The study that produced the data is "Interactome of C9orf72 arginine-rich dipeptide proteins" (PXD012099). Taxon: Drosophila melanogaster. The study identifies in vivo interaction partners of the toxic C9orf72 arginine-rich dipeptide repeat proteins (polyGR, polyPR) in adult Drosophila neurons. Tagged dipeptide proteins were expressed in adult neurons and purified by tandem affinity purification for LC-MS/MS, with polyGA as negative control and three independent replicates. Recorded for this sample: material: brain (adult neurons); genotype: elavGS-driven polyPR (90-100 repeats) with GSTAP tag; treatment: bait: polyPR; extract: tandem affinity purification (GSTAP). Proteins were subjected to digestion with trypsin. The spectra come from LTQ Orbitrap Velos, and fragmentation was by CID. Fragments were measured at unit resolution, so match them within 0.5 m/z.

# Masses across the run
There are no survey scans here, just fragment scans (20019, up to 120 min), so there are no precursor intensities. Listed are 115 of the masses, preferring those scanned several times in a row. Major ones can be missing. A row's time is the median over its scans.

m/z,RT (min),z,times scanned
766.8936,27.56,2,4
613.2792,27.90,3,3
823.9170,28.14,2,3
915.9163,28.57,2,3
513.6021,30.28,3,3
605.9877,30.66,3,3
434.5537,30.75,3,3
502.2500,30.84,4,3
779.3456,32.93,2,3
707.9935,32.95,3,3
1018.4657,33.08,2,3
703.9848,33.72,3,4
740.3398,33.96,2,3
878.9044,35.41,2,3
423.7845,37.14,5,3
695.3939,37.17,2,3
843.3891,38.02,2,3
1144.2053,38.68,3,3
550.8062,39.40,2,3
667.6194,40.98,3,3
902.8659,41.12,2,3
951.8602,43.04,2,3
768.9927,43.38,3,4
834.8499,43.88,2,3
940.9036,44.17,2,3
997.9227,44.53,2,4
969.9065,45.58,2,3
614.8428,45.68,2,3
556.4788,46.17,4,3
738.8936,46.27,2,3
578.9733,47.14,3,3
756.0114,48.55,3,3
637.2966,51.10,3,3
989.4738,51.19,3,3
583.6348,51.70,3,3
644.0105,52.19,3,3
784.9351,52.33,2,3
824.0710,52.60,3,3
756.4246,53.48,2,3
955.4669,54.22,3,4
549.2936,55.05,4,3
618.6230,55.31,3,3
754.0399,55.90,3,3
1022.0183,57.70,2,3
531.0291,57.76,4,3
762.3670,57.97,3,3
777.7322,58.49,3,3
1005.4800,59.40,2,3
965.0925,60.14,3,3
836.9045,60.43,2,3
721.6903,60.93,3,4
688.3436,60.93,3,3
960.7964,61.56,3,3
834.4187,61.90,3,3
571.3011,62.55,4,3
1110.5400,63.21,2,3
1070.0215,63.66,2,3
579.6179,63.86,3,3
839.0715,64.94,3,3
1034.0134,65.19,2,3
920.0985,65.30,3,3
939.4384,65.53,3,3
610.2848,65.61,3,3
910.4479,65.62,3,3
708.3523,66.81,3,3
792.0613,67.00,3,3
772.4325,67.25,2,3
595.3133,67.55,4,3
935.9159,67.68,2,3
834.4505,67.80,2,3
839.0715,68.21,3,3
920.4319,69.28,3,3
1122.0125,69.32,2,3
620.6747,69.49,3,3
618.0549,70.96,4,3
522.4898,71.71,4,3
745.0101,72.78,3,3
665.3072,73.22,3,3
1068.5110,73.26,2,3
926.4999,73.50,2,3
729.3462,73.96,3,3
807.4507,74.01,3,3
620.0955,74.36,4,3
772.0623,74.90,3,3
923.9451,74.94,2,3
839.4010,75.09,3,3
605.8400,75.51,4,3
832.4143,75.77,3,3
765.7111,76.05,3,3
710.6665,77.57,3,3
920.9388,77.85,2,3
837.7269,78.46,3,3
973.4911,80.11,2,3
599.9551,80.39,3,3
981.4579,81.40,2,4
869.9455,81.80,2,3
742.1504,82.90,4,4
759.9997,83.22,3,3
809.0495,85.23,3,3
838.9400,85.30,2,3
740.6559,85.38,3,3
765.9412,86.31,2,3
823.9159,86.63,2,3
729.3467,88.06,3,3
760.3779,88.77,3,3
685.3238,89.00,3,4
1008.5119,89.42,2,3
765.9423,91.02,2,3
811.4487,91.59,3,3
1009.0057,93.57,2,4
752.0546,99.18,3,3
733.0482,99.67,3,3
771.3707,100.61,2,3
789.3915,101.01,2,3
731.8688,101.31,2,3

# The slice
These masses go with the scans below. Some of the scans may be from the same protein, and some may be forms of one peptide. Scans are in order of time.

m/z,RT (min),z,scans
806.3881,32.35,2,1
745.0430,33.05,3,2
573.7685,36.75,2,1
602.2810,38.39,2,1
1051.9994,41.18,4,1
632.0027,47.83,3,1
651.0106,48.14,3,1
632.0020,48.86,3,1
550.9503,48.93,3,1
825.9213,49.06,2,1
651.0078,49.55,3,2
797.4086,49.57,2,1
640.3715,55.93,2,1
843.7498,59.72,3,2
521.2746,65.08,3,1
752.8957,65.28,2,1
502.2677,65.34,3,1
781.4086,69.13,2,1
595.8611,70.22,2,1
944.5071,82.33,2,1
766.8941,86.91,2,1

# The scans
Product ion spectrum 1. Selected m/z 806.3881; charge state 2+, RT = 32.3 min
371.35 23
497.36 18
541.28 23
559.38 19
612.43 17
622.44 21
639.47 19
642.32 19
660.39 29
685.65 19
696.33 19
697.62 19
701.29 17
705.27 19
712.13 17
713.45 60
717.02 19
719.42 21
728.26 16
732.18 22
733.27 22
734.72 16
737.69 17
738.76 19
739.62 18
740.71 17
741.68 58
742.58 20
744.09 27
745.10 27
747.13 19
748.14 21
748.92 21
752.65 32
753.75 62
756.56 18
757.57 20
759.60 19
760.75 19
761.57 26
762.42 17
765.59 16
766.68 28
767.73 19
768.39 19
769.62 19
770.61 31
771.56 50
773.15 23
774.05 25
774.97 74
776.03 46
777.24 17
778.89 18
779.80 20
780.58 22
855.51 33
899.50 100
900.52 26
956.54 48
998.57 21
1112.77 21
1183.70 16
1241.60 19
Ion assignments: y3 at 371.35, y7 at 741.68, y9 at 899.50, y10 at 998.57, y12 at 1183.70, b7 at 713.45, b13 at 1241.60, b7-17 at 696.33, y11 or b12 at 1112.77, y7 13C at 742.58, y9 13C at 900.52
Best hit: (+57.02)-GNEAANVTGPSGEPVR
Chance of being right: 25%
Not ruled out: GNE(+57.02)AANVTGPSGEPVR (15%); none of these (60%)
Same sequence; the site is what is uncertain.
From: LD37574p (yps, Q95RE4), if the peptide is right

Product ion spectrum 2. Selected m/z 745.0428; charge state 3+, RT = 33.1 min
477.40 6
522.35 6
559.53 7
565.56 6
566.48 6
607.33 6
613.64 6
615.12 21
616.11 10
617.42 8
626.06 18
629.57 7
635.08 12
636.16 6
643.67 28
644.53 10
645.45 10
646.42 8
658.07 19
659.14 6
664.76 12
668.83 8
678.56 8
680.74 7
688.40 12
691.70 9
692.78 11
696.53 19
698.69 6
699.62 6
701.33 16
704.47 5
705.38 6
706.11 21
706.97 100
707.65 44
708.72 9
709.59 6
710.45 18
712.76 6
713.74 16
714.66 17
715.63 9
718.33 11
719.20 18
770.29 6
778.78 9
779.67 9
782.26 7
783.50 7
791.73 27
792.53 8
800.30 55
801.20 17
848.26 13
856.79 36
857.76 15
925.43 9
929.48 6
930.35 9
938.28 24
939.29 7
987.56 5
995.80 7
Ion assignments: y10^2+ at 615.12, y11^2+ at 643.67, y12^2+ at 707.65, y14^2+ at 800.30, y15^2+ at 856.79, y16^2+ at 938.28, y19^3+ at 706.97, b5 at 522.35, b13^2+ at 678.56, b9-18 at 930.35
Best hit: DGGEYIQGQGPPRPQQPRPR
Chance of being right: 90%
Not ruled out: nothing close
From: LD37574p (yps, Q95RE4)

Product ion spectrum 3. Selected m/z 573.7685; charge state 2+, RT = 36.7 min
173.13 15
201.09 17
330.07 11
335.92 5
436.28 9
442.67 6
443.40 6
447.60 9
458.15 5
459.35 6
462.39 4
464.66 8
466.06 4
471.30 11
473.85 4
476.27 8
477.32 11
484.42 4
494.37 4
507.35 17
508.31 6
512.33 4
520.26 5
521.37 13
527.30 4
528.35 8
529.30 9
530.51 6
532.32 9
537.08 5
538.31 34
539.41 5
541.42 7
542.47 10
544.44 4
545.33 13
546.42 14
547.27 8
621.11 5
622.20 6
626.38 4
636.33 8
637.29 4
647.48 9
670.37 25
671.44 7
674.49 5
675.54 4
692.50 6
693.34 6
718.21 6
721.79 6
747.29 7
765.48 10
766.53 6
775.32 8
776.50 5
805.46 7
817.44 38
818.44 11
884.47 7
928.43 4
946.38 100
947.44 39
Ion assignments: y4 at 436.28, y5 at 507.35, y6 at 670.37, y7 at 817.44, y8 at 946.38, y8^2+ at 473.85, b2 at 201.09, b3 at 330.07, b4 at 477.32, y8-18 at 928.43, b4-18 at 459.35, b6-18 at 693.34, a2 at 173.13, y5 13C at 508.31, y6 13C at 671.44, y7 13C at 818.44, y8 13C at 947.44
Best hit: TVEFYADSSK
Chance of being right: 99%
Not ruled out: nothing close
From: Paramyosin, short form (Prm, P35416)

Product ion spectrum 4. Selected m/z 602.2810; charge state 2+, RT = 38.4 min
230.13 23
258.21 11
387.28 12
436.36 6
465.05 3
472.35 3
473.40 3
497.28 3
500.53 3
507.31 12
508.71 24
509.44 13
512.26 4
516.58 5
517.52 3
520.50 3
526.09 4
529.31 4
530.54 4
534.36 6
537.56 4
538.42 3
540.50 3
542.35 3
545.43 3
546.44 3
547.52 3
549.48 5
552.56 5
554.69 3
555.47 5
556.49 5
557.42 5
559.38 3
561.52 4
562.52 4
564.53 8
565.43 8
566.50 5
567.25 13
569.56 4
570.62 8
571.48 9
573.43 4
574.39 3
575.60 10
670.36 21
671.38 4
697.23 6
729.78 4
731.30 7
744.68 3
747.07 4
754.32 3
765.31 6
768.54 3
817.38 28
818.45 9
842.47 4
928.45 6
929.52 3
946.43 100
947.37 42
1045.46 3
Compared with scan 3, the neutral mass is about 57.02 Da heavier. The peaks in common include scan 3's y4, y5, y6, y7 and y8. Moved by the same mass: scan 3's b2 to 258.21, b3 to 387.28, b4 to 534.36.
Ion assignments: y4 at 436.36, y5 at 507.31, y6 at 670.36, y7 at 817.38, y8 at 946.43, y9 at 1045.46, b2 at 258.21, b3 at 387.28, b4 at 534.36, b6 at 768.54, y8-18 at 928.45, a2 at 230.13, y6 13C at 671.38, y7 13C at 818.45, y8 13C at 947.37
Best hit: (+57.02)-TVEFYADSSK
Chance of being right: 65%
Not ruled out: none of these (35%)
From: Paramyosin, short form (Prm, P35416), if the peptide is right

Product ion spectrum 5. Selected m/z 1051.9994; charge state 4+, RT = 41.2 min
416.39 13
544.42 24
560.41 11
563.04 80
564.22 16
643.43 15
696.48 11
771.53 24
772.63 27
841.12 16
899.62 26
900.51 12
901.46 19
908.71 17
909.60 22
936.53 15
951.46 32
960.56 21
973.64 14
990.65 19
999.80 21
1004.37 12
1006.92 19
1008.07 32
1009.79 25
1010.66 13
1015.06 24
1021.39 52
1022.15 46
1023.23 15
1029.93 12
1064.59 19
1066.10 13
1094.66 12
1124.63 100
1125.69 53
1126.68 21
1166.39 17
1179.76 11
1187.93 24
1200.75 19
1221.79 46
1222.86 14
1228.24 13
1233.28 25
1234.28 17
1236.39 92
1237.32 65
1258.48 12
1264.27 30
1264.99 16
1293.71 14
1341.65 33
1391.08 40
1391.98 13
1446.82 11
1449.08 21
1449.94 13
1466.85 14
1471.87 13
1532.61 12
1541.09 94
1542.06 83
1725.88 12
Ion assignments: y4 at 416.39, y5 at 544.42, y6 at 643.43, y7 at 771.53, y8 at 899.62, y10 at 1124.63, y10^2+ at 563.04, b17^2+ at 909.60, b18^2+ at 973.64, b23^2+ at 1236.39, b25^2+ at 1341.65, b26^2+ at 1391.08, b27^2+ at 1449.08, b29^2+ at 1541.09, b35^3+ at 1264.27, b14-18 at 1471.87, y8 13C at 900.51, y10 13C at 1125.69
Best hit: RKDGEVEGEDAESSAQ(+0.98)QQQQQAAPIVDGQPQQQVQSGPR
Chance of being right: 25%
Not ruled out: RKDGEVEGEDAESSAQQQ(+0.98)QQQAAPIVDGQPQQQVQSGPR (20%); RKDGEVEGEDAESSAQQ(+0.98)QQQQAAPIVDGQPQQQVQSGPR (20%); RKDGEVEGEDAESSAQQQQ(+0.98)QQAAPIVDGQPQQQVQSGPR (5%); none of these (30%)
Same sequence; the site is what is uncertain.
From: LD37574p (yps, Q95RE4), if the peptide is right

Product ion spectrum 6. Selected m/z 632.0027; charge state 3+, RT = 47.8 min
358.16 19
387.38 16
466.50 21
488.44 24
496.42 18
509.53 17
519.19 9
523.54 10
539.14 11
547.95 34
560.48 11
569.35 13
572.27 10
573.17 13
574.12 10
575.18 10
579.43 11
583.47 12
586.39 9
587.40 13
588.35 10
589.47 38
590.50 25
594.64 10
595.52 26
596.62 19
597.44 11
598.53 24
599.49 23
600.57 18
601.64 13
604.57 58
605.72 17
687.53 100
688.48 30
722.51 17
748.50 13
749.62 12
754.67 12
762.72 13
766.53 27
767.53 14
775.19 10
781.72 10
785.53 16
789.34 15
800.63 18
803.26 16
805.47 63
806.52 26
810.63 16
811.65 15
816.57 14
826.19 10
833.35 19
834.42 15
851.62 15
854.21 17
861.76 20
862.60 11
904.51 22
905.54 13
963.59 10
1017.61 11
Ion assignments: y3 at 387.38, y4 at 488.44, y6 at 687.53, y7 at 800.63, y8 at 963.59, y14^2+ at 861.76, b7 at 816.57, b8^2+ at 466.50, b9^2+ at 547.95, b13^2+ at 754.67, y10^2+ or b10^2+ at 604.57, y6 13C at 688.48
Best hit: TAKKEEEDYIAQTLVR
Chance of being right: 99%
Not ruled out: nothing close
From: Paramyosin, short form (Prm, P35416)

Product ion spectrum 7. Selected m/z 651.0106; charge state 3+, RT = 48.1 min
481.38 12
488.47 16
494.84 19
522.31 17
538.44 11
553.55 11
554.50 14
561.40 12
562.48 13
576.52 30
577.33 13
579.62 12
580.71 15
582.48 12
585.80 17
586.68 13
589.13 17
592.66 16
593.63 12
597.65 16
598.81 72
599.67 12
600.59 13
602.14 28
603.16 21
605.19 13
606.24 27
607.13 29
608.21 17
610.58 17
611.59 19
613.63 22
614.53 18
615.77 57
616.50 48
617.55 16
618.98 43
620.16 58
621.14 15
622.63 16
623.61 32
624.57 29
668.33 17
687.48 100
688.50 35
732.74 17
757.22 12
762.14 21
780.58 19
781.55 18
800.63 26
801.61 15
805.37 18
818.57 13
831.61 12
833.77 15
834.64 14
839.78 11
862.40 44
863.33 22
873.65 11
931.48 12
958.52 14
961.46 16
Ion assignments: y4 at 488.47, y5 at 616.50, y7 at 800.63, y12^2+ at 762.14, b7 at 873.65, b8^2+ at 494.84, b9^2+ at 576.52, b12^2+ at 732.74, b14^2+ at 839.78, y6 or b6 at 687.48, y5 13C at 617.55, y7 13C at 801.61
Best hit: TAKKEEE(+57.02)DYIAQTLVR
Chance of being right: 15%
Not ruled out: TAKKE(+57.02)EEDYIAQTLVR (15%); TAKKEE(+57.02)EDYIAQTLVR (15%); (+57.02)-TAKKEEEDYIAQTLVR (10%); none of these (45%)
Same sequence; the site is what is uncertain.
From: Paramyosin, short form (Prm, P35416), if the peptide is right

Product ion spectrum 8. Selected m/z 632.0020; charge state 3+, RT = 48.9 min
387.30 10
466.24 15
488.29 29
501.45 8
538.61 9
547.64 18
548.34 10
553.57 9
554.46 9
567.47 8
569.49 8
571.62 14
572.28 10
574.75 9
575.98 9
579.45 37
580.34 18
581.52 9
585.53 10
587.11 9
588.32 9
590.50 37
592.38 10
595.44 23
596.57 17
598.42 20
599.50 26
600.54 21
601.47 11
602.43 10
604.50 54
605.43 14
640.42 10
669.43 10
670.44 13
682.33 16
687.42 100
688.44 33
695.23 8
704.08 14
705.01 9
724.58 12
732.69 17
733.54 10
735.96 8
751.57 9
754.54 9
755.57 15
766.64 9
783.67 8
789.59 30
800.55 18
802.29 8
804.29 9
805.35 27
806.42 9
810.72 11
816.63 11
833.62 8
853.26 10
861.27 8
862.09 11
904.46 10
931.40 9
Same precursor as scan 6. The peaks in common include scan 6's b8^2+, b13^2+, y3, y4 and y7.
Ion assignments: y3 at 387.30, y4 at 488.29, y7 at 800.55, b8 at 931.40, b8^2+ at 466.24, b12^2+ at 704.08, b13^2+ at 754.54, y7-17 at 783.67, y10^2+ or b10^2+ at 604.50, y6-17 or b6-17 at 670.44, y6 or b6 at 687.42
Best hit: TAKKEEEDYIAQTLVR
Chance of being right: 99%
Not ruled out: nothing close
From: Paramyosin, short form (Prm, P35416)

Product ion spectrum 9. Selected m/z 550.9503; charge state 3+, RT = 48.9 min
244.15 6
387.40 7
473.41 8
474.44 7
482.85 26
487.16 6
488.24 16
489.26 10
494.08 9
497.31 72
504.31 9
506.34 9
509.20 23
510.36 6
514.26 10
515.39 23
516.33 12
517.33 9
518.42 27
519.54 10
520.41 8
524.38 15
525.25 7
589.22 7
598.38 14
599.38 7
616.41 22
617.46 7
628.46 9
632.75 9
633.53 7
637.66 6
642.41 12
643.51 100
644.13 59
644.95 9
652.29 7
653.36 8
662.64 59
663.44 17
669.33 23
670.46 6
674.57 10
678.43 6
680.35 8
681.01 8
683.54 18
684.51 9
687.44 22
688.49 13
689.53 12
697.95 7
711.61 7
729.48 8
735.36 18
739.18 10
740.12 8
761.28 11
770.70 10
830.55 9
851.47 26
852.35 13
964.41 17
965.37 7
Ion assignments: y3 at 387.40, y4 at 488.24, y5 at 616.41, y6 at 687.44, b6 at 851.47, b7 at 964.41, b8^2+ at 518.42, b10^2+ at 632.75, b12^2+ at 739.18, y5-18 at 598.38, b11-18^2+ at 680.35, y5 13C at 617.46, b6 13C at 852.35, b7 13C at 965.37
Best hit: KEE(+57.02)EDYIAQTLVR
Chance of being right: 25%
Not ruled out: KEEED(+57.02)YIAQTLVR (25%); KE(+57.02)EEDYIAQTLVR (10%); KEEE(+57.02)DYIAQTLVR (10%); none of these (30%)
Same sequence; the site is what is uncertain.
From: Paramyosin, short form (Prm, P35416), if the peptide is right

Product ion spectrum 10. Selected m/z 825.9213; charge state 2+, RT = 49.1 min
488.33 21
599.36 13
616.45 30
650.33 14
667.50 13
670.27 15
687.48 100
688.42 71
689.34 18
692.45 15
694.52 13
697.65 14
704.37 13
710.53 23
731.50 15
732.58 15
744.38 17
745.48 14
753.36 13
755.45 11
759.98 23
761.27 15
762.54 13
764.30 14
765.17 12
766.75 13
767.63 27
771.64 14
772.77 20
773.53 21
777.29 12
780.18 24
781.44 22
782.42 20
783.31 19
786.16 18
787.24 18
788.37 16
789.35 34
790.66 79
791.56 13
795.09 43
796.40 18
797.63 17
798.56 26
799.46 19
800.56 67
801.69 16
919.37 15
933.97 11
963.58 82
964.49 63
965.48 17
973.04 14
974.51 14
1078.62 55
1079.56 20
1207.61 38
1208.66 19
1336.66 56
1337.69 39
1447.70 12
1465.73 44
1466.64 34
Relative to scan 6, this peptide measures about 243.16 Da lighter. Shared peaks include scan 6's y4, y6, y7 and y8.
Ion assignments: y4 at 488.33, y5 at 616.45, y6 at 687.48, y7 at 800.56, y8 at 963.58, y9 at 1078.62, y10 at 1207.61, y11 at 1336.66, y12 at 1465.73, y5-17 at 599.36, y12-18 at 1447.70, b5-18 at 670.27, y7 13C at 801.69, y9 13C at 1079.56, y10 13C at 1208.66, y11 13C at 1337.69, y12 13C at 1466.64
Best hit: (+57.02)-KEEEDYIAQTLVR
Chance of being right: 80%
Not ruled out: K(+57.02)EEEDYIAQTLVR (5%)
Same sequence; the site is what is uncertain.
From: Paramyosin, short form (Prm, P35416)

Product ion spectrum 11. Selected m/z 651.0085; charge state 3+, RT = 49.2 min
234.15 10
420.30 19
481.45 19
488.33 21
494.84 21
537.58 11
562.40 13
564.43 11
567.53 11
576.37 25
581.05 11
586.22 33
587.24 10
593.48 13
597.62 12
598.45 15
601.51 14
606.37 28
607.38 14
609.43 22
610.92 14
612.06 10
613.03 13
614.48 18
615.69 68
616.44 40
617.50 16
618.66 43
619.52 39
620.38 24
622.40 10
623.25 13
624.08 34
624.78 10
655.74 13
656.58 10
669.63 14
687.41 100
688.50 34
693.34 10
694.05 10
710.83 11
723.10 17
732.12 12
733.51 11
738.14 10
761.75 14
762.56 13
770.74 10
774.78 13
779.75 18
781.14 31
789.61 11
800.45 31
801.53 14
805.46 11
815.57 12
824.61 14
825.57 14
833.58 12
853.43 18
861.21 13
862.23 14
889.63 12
Ion assignments: y4 at 488.33, y7 at 800.45, b8^2+ at 494.84, b9^2+ at 576.37, y6 or b6 at 687.41, y7 13C at 801.53
Best hit: TAKKEEED(+57.02)YIAQTLVR
Chance of being right: 15%
Not ruled out: TAKKE(+57.02)EEDYIAQTLVR (15%); TAKKEEE(+57.02)DYIAQTLVR (15%); TAKKEE(+57.02)EDYIAQTLVR (15%); none of these (40%)
Same sequence; the site is what is uncertain.
From: Paramyosin, short form (Prm, P35416), if the peptide is right

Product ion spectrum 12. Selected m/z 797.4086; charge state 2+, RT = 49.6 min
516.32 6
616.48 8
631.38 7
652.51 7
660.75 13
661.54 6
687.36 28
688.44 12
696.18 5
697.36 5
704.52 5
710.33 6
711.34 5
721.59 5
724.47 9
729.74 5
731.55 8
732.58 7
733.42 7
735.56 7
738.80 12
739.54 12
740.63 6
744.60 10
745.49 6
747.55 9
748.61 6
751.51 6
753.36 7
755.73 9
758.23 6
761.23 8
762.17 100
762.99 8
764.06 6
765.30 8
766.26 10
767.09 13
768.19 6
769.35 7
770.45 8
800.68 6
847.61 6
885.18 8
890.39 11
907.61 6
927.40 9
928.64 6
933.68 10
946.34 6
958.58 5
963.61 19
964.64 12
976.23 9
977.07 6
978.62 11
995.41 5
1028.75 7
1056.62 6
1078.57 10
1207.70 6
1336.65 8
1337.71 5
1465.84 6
Relative to scan 6, this peptide measures about 300.18 Da lighter. Recurring here: that scan's y6, y7 and y8. Shifted by that mass: that scan's b7 to 516.32 (b4 here).
Ion assignments: y5 at 616.48, y6 at 687.36, y7 at 800.68, y8 at 963.61, y9 at 1078.57, y11 at 1336.65, y12 at 1465.84, b4 at 516.32, b5 at 631.38, b7 at 907.61, b8 at 978.62, y12-18^2+ at 724.47, b7-17 at 890.39, a6 at 766.26, y6 13C at 688.44, y8 13C at 964.64, y11 13C at 1337.71
Best hit: KEEEDYIAQTLVR
Chance of being right: 99%
Not ruled out: nothing close
From: Paramyosin, short form (Prm, P35416)

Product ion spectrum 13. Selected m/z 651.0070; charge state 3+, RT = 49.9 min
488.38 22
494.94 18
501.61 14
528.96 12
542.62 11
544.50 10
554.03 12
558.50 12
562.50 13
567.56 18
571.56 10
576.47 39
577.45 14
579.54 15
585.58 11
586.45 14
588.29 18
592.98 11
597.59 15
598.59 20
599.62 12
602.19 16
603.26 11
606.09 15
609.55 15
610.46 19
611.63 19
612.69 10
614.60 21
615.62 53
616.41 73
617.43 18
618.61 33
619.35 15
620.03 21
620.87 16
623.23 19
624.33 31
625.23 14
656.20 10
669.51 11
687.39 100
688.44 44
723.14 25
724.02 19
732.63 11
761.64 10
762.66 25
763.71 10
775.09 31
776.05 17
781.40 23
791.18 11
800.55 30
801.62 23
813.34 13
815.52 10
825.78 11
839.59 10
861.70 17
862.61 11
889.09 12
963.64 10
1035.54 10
Ion assignments: y4 at 488.38, y5 at 616.41, y7 at 800.55, y8 at 963.64, b8^2+ at 494.94, b9^2+ at 576.47, b12^2+ at 732.63, b14^2+ at 839.59, b15^2+ at 889.09, b6 or y6 at 687.39, y5 13C at 617.43
Best hit: TAKKEEED(+57.02)YIAQTLVR
Chance of being right: 15%
Not ruled out: TAKKEEE(+57.02)DYIAQTLVR (15%); TAKKEE(+57.02)EDYIAQTLVR (15%); TAKKE(+57.02)EEDYIAQTLVR (15%); none of these (40%)
Same sequence; the site is what is uncertain.
From: Paramyosin, short form (Prm, P35416), if the peptide is right

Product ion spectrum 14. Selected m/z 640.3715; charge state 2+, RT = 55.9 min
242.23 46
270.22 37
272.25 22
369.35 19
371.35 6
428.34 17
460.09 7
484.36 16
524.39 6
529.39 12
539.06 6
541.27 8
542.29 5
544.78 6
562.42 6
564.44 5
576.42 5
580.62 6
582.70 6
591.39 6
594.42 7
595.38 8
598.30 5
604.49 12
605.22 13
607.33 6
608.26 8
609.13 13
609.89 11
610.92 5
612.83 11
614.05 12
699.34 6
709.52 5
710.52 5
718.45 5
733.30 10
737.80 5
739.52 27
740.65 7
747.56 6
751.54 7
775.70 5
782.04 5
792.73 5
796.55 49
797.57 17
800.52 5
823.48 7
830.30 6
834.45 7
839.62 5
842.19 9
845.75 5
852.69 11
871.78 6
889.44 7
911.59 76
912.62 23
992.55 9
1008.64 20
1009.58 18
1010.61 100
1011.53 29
Ion assignments: y2 at 272.25, y3 at 371.35, y4 at 428.34, y5 at 529.39, y7 at 739.52, y8 at 796.55, y9 at 911.59, y10 at 1010.61, y11^2+ at 562.42, b2 at 270.22, b3 at 369.35, b4 at 484.36, b5 at 541.27, b7 at 751.54, b8 at 852.69, b10 at 1008.64, y10-18 at 992.55, b8-18 at 834.45, a2 at 242.23, y7 13C at 740.65, y8 13C at 797.57, y9 13C at 912.62, y10 13C at 1011.53
Best hit: (+57.02)-VLVDGPLTGVPR
Chance of being right: 75%
Not ruled out: none of these (25%)
From: Large ribosomal subunit protein eL14 (RpL14, P55841), if the peptide is right

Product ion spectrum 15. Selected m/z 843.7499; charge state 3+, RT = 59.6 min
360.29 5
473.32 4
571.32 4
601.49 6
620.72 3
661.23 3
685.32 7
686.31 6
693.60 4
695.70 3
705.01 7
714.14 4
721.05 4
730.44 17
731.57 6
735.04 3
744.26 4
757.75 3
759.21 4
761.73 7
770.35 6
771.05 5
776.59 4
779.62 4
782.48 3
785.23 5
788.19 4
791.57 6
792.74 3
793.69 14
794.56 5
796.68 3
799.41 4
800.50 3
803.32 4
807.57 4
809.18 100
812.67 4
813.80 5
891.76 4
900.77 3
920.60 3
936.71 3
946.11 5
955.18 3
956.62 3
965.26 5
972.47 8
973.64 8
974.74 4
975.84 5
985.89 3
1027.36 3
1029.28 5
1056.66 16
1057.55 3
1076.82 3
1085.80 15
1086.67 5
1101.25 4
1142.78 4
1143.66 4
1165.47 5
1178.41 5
Ion assignments: y3 at 360.29, y4 at 473.32, y5 at 601.49, y6 at 730.44, y8 at 972.47, y14^2+ at 809.18, y9 or b19^2+ at 1085.80, y6 13C at 731.57
Best hit: TVEFYADSSKQTSIEIEQLNAR
Chance of being right: 98%
Not ruled out: nothing close
From: Paramyosin, short form (Prm, P35416)

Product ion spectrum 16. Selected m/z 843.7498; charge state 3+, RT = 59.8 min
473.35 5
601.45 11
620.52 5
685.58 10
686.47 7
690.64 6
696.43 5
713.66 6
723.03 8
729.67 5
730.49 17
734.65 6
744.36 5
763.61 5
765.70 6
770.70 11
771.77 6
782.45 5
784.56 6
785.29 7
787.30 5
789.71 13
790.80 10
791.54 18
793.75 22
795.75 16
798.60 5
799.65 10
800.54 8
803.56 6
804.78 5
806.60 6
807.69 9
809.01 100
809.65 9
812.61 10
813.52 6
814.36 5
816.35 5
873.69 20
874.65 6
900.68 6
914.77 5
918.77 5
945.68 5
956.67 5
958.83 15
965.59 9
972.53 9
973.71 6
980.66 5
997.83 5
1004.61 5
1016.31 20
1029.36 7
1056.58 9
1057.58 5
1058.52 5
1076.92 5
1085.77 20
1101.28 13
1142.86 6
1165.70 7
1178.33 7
Same precursor as scan 15 and at about the same time. Recurring here: that scan's y4, y5, y6, y8 and y14^2+.
Ion assignments: y4 at 473.35, y5 at 601.45, y6 at 730.49, y8 at 972.53, y13^2+ at 765.70, y14^2+ at 809.01, y17^2+ at 945.68, b13^2+ at 723.03, b16^2+ at 900.68, b20^2+ at 1142.86, b21^2+ at 1178.33, b14-18^2+ at 770.70, y9 or b19^2+ at 1085.77, y8 13C at 973.71
Best hit: TVEFYADSSKQTSIEIEQLNAR
Chance of being right: 90%
Not ruled out: nothing close
From: Paramyosin, short form (Prm, P35416)

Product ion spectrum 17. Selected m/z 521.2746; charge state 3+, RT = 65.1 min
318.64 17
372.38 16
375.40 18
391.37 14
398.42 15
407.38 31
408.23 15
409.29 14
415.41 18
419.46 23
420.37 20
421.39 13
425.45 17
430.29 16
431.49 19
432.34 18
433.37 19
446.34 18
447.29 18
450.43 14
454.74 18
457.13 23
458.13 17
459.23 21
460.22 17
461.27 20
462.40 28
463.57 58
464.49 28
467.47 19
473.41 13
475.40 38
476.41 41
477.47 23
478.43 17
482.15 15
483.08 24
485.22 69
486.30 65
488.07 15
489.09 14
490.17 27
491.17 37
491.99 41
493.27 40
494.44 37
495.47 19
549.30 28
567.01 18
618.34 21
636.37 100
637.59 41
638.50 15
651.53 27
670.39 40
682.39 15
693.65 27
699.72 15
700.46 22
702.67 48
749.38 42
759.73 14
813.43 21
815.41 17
Ion assignments: y4 at 549.30, y5 at 636.37, y6 at 749.38, y8^2+ at 467.47, y10^2+ at 567.01, y13^2+ at 702.67, b5 at 430.29, b8 at 700.46, b9 at 813.43, b9^2+ at 407.38
Best hit: SASAIAQALLSESE(+57.02)K
Chance of being right: 55%
Not ruled out: SASAIAQALLSE(+57.02)SEK (15%); none of these (30%)
Same sequence; the site is what is uncertain.
From: Paramyosin, short form (Prm, P35416), if the peptide is right

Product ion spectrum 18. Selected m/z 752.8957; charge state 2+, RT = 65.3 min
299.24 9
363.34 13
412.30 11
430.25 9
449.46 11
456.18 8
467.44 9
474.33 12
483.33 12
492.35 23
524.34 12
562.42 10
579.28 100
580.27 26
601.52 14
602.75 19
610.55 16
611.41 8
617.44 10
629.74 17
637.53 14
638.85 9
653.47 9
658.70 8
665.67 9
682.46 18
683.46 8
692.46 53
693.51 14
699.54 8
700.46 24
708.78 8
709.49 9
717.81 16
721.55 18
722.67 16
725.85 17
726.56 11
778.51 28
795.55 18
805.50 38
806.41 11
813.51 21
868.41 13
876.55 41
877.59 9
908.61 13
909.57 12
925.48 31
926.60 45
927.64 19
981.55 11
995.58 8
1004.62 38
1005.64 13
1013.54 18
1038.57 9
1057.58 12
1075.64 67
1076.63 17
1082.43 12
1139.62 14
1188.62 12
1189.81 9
Ion assignments: y3 at 363.34, y4 at 492.35, y5 at 579.28, y6 at 692.46, y7 at 805.50, y8 at 876.55, y9 at 1004.62, y10 at 1075.64, y11 at 1188.62, y14^2+ at 709.49, b5 at 430.25, b8 at 700.46, b9 at 813.51, b10 at 926.60, b11 at 1013.54, y4-18 at 474.33, y10-18 at 1057.58, b4-18 at 299.24, b5-18 at 412.30, b6-18 at 483.33, b8-18 at 682.46, b9-18 at 795.55, b10-18 at 908.61, b11-18 at 995.58, y5 13C at 580.27, y6 13C at 693.51, y7 13C at 806.41, y8 13C at 877.59, b10 13C at 927.64, y9 13C at 1005.64, y10 13C at 1076.63, y11 13C at 1189.81
Best hit: SASAIAQALLSESEK
Chance of being right: 99%
Not ruled out: nothing close
From: Paramyosin, short form (Prm, P35416)

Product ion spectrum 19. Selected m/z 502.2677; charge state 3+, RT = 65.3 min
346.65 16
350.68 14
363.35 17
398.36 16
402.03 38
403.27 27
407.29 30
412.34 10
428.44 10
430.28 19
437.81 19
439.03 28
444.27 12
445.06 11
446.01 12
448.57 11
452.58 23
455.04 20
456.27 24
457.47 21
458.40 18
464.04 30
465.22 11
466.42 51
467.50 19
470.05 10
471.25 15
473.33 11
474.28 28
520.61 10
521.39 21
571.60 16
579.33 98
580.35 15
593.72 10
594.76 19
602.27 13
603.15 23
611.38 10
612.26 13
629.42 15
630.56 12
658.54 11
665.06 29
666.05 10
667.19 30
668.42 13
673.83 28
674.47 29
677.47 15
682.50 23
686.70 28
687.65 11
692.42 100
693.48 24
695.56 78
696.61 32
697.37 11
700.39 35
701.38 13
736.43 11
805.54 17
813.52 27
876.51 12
Same neutral mass as scan 18, at another charge and at about the same time. Shared peaks include that scan's b5, b8, b9, y3, y5, y6, y7 and y8.
Ion assignments: y3 at 363.35, y5 at 579.33, y6 at 692.42, y7 at 805.54, y8 at 876.51, y8^2+ at 439.03, b5 at 430.28, b7 at 629.42, b8 at 700.39, b9 at 813.52, b9^2+ at 407.29, b10^2+ at 464.04, y5 13C at 580.35, y6 13C at 693.48, b8 13C at 701.38
Best hit: SASAIAQALLSESEK
Chance of being right: 99%
Not ruled out: nothing close
From: Paramyosin, short form (Prm, P35416)

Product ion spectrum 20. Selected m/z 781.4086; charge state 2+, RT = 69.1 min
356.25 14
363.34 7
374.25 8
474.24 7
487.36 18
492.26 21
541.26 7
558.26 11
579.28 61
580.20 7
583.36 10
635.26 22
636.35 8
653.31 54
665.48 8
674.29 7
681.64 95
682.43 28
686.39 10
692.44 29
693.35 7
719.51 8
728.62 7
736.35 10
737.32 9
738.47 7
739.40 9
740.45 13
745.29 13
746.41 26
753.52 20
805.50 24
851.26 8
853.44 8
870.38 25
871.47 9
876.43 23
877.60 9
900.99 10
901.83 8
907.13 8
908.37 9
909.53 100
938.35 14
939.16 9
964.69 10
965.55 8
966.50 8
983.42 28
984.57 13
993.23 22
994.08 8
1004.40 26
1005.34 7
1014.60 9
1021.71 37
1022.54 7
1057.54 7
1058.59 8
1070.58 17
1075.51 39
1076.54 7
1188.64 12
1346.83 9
Relative to scan 19, this peptide measures about 57.02 Da heavier. Recurring here: scan 19's y3, y5, y6, y7 and y8. Shifted by that mass: scan 19's b5 to 487.36, b7 to 686.39, b9 to 870.38.
Ion assignments: y3 at 363.34, y4 at 492.26, y5 at 579.28, y6 at 692.44, y7 at 805.50, y8 at 876.43, y9 at 1004.40, y10 at 1075.51, y11 at 1188.64, y13 at 1346.83, b4 at 374.25, b5 at 487.36, b6 at 558.26, b7 at 686.39, b9 at 870.38, b10 at 983.42, b11 at 1070.58, y4-18 at 474.24, y6-18 at 674.29, y10-18 at 1057.54, y10-17 at 1058.59, b4-18 at 356.25, b6-17 at 541.26, b8-18 at 739.40, b9-17 at 853.44, b10-17 at 966.50, y5 13C at 580.20, y6 13C at 693.35, b9 13C at 871.47, y8 13C at 877.60, b10 13C at 984.57, y9 13C at 1005.34, y10 13C at 1076.54
Best hit: (+57.02)-SASAIAQALLSESEK
Chance of being right: 65%
Not ruled out: none of these (35%)
From: Paramyosin, short form (Prm, P35416), if the peptide is right

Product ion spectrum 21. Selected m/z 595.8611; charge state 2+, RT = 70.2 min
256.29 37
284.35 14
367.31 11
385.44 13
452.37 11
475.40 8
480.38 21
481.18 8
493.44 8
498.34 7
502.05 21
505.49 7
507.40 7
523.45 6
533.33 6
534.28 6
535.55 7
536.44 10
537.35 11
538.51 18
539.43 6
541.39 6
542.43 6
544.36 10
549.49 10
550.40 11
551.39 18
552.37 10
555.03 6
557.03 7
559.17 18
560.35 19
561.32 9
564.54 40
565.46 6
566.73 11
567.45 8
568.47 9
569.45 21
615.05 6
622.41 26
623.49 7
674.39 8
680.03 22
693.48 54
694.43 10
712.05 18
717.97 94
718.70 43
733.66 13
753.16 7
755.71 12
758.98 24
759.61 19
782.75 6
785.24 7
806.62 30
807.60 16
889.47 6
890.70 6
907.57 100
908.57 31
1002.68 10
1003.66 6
Ion assignments: y4 at 475.40, y5 at 622.41, y6 at 693.48, y7 at 806.62, y8 at 907.57, b2 at 284.35, b3 at 385.44, b4 at 498.34, b5 at 569.45, y9-18 at 1002.68, b3-18 at 367.31, b4-18 at 480.38, b5-18 at 551.39, a2 at 256.29, a5 at 541.39, b4-18 13C at 481.18, y5 13C at 623.49, y6 13C at 694.43, y7 13C at 807.60, y8 13C at 908.57
Best hit: (+57.02)-LLTIAFNTLK
Chance of being right: 45%
Not ruled out: none of these (55%)
From: Large ribosomal subunit protein eL14 (RpL14, P55841), if the peptide is right

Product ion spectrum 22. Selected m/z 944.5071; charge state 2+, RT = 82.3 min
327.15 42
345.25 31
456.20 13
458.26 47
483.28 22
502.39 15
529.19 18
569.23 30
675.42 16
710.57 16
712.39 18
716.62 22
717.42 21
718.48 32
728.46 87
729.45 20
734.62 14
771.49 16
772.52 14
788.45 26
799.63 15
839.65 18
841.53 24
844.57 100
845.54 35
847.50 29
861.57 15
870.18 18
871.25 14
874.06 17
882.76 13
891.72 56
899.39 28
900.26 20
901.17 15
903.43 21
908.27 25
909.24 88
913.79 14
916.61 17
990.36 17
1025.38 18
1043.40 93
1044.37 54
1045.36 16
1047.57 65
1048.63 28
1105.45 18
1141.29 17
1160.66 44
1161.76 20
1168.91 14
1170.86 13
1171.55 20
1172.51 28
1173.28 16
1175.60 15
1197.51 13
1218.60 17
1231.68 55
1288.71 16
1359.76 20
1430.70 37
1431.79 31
Ion assignments: y4 at 502.39, y6 at 718.48, y7 at 847.50, y9 at 1047.57, y10 at 1160.66, y11 at 1231.68, y12 at 1359.76, y13 at 1430.70, b4 at 345.25, b5 at 458.26, b6 at 529.19, b8 at 728.46, b9 at 841.53, b4-18 at 327.15, b8 13C at 729.45, y9 13C at 1048.63, y10 13C at 1161.76, y13 13C at 1431.79
Best hit: (+27.99)-SASAIAQALLSESEKNIK
Chance of being right: 85%
Not ruled out: none of these (15%)
From: Paramyosin, short form (Prm, P35416)

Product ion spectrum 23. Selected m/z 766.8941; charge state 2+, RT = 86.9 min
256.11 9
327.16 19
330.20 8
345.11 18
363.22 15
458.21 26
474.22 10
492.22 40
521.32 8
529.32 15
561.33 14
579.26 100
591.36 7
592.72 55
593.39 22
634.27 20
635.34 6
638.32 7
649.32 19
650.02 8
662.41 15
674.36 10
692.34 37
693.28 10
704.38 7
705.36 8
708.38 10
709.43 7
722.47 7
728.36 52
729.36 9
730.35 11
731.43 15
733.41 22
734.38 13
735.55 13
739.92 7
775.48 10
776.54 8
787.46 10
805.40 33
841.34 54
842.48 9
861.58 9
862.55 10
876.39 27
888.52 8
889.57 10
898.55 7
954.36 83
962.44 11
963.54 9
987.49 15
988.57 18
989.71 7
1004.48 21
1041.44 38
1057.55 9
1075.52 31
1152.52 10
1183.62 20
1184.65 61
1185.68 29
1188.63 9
Compared with scan 19, the neutral mass is about 27.99 Da heavier. Recurring here: that scan's y3, y5, y6, y7 and y8. Moved by the same mass: scan 19's b5 to 458.21, b8 to 728.36, b9 to 841.34.
Ion assignments: y3 at 363.22, y4 at 492.22, y5 at 579.26, y6 at 692.34, y7 at 805.40, y8 at 876.39, y9 at 1004.48, y10 at 1075.52, y11 at 1188.63, b4 at 345.11, b5 at 458.21, b6 at 529.32, b8 at 728.36, b9 at 841.34, b10 at 954.36, b11 at 1041.44, y4-18 at 474.22, y9-17 at 987.49, y10-18 at 1057.55, b3-18 at 256.11, b4-18 at 327.16, b12-18 at 1152.52, y6-18 or y13^2+ at 674.36, y6 13C at 693.28, b8 13C at 729.36, b9 13C at 842.48
Best hit: (+27.99)-SASAIAQALLSESEK
Chance of being right: 90%
Not ruled out: nothing close
From: Paramyosin, short form (Prm, P35416)

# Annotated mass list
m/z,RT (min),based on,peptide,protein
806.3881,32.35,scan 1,(+57.02)-GNEAANVTGPSGEPVR (only a guess),"yps, if the peptide is right"
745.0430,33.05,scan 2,DGGEYIQGQGPPRPQQPRPR,yps
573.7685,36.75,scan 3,TVEFYADSSK,Prm
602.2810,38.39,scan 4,(+57.02)-TVEFYADSSK (uncertain),"Prm, if the peptide is right"
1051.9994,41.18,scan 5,RKDGEVEGEDAESSAQ(+0.98)QQQQQAAPIVDGQPQQQVQSGPR (only a guess),"yps, if the peptide is right"
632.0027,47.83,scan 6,TAKKEEEDYIAQTLVR,Prm
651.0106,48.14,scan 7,TAKKEEE(+57.02)DYIAQTLVR (only a guess),"Prm, if the peptide is right"
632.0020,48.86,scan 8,TAKKEEEDYIAQTLVR,Prm
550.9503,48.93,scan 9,KEE(+57.02)EDYIAQTLVR (only a guess),"Prm, if the peptide is right"
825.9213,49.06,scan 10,(+57.02)-KEEEDYIAQTLVR (site uncertain),Prm
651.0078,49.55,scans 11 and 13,TAKKEEED(+57.02)YIAQTLVR (only a guess),"Prm, if the peptide is right"
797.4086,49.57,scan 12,KEEEDYIAQTLVR,Prm
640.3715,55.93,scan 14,(+57.02)-VLVDGPLTGVPR (uncertain),"RpL14, if the peptide is right"
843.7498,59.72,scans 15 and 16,TVEFYADSSKQTSIEIEQLNAR,Prm
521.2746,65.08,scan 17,SASAIAQALLSESE(+57.02)K (uncertain),"Prm, if the peptide is right"
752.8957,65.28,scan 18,SASAIAQALLSESEK,Prm
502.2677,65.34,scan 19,SASAIAQALLSESEK,Prm
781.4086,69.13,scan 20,(+57.02)-SASAIAQALLSESEK (uncertain),"Prm, if the peptide is right"
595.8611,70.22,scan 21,(+57.02)-LLTIAFNTLK (only a guess),"RpL14, if the peptide is right"
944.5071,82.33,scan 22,(+27.99)-SASAIAQALLSESEKNIK,Prm
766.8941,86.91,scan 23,(+27.99)-SASAIAQALLSESEK,Prm

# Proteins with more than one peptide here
- Scans 3, 6, 8, 10, 12, 15, 16, 18, 19, 22 and 23: 6 peptides of Paramyosin, short form (Prm, P35416). These scans cover residues 176-209 and 269-290 of its 640 residues. Scans 4, 7, 9, 11, 13, 17 and 20 may belong here too.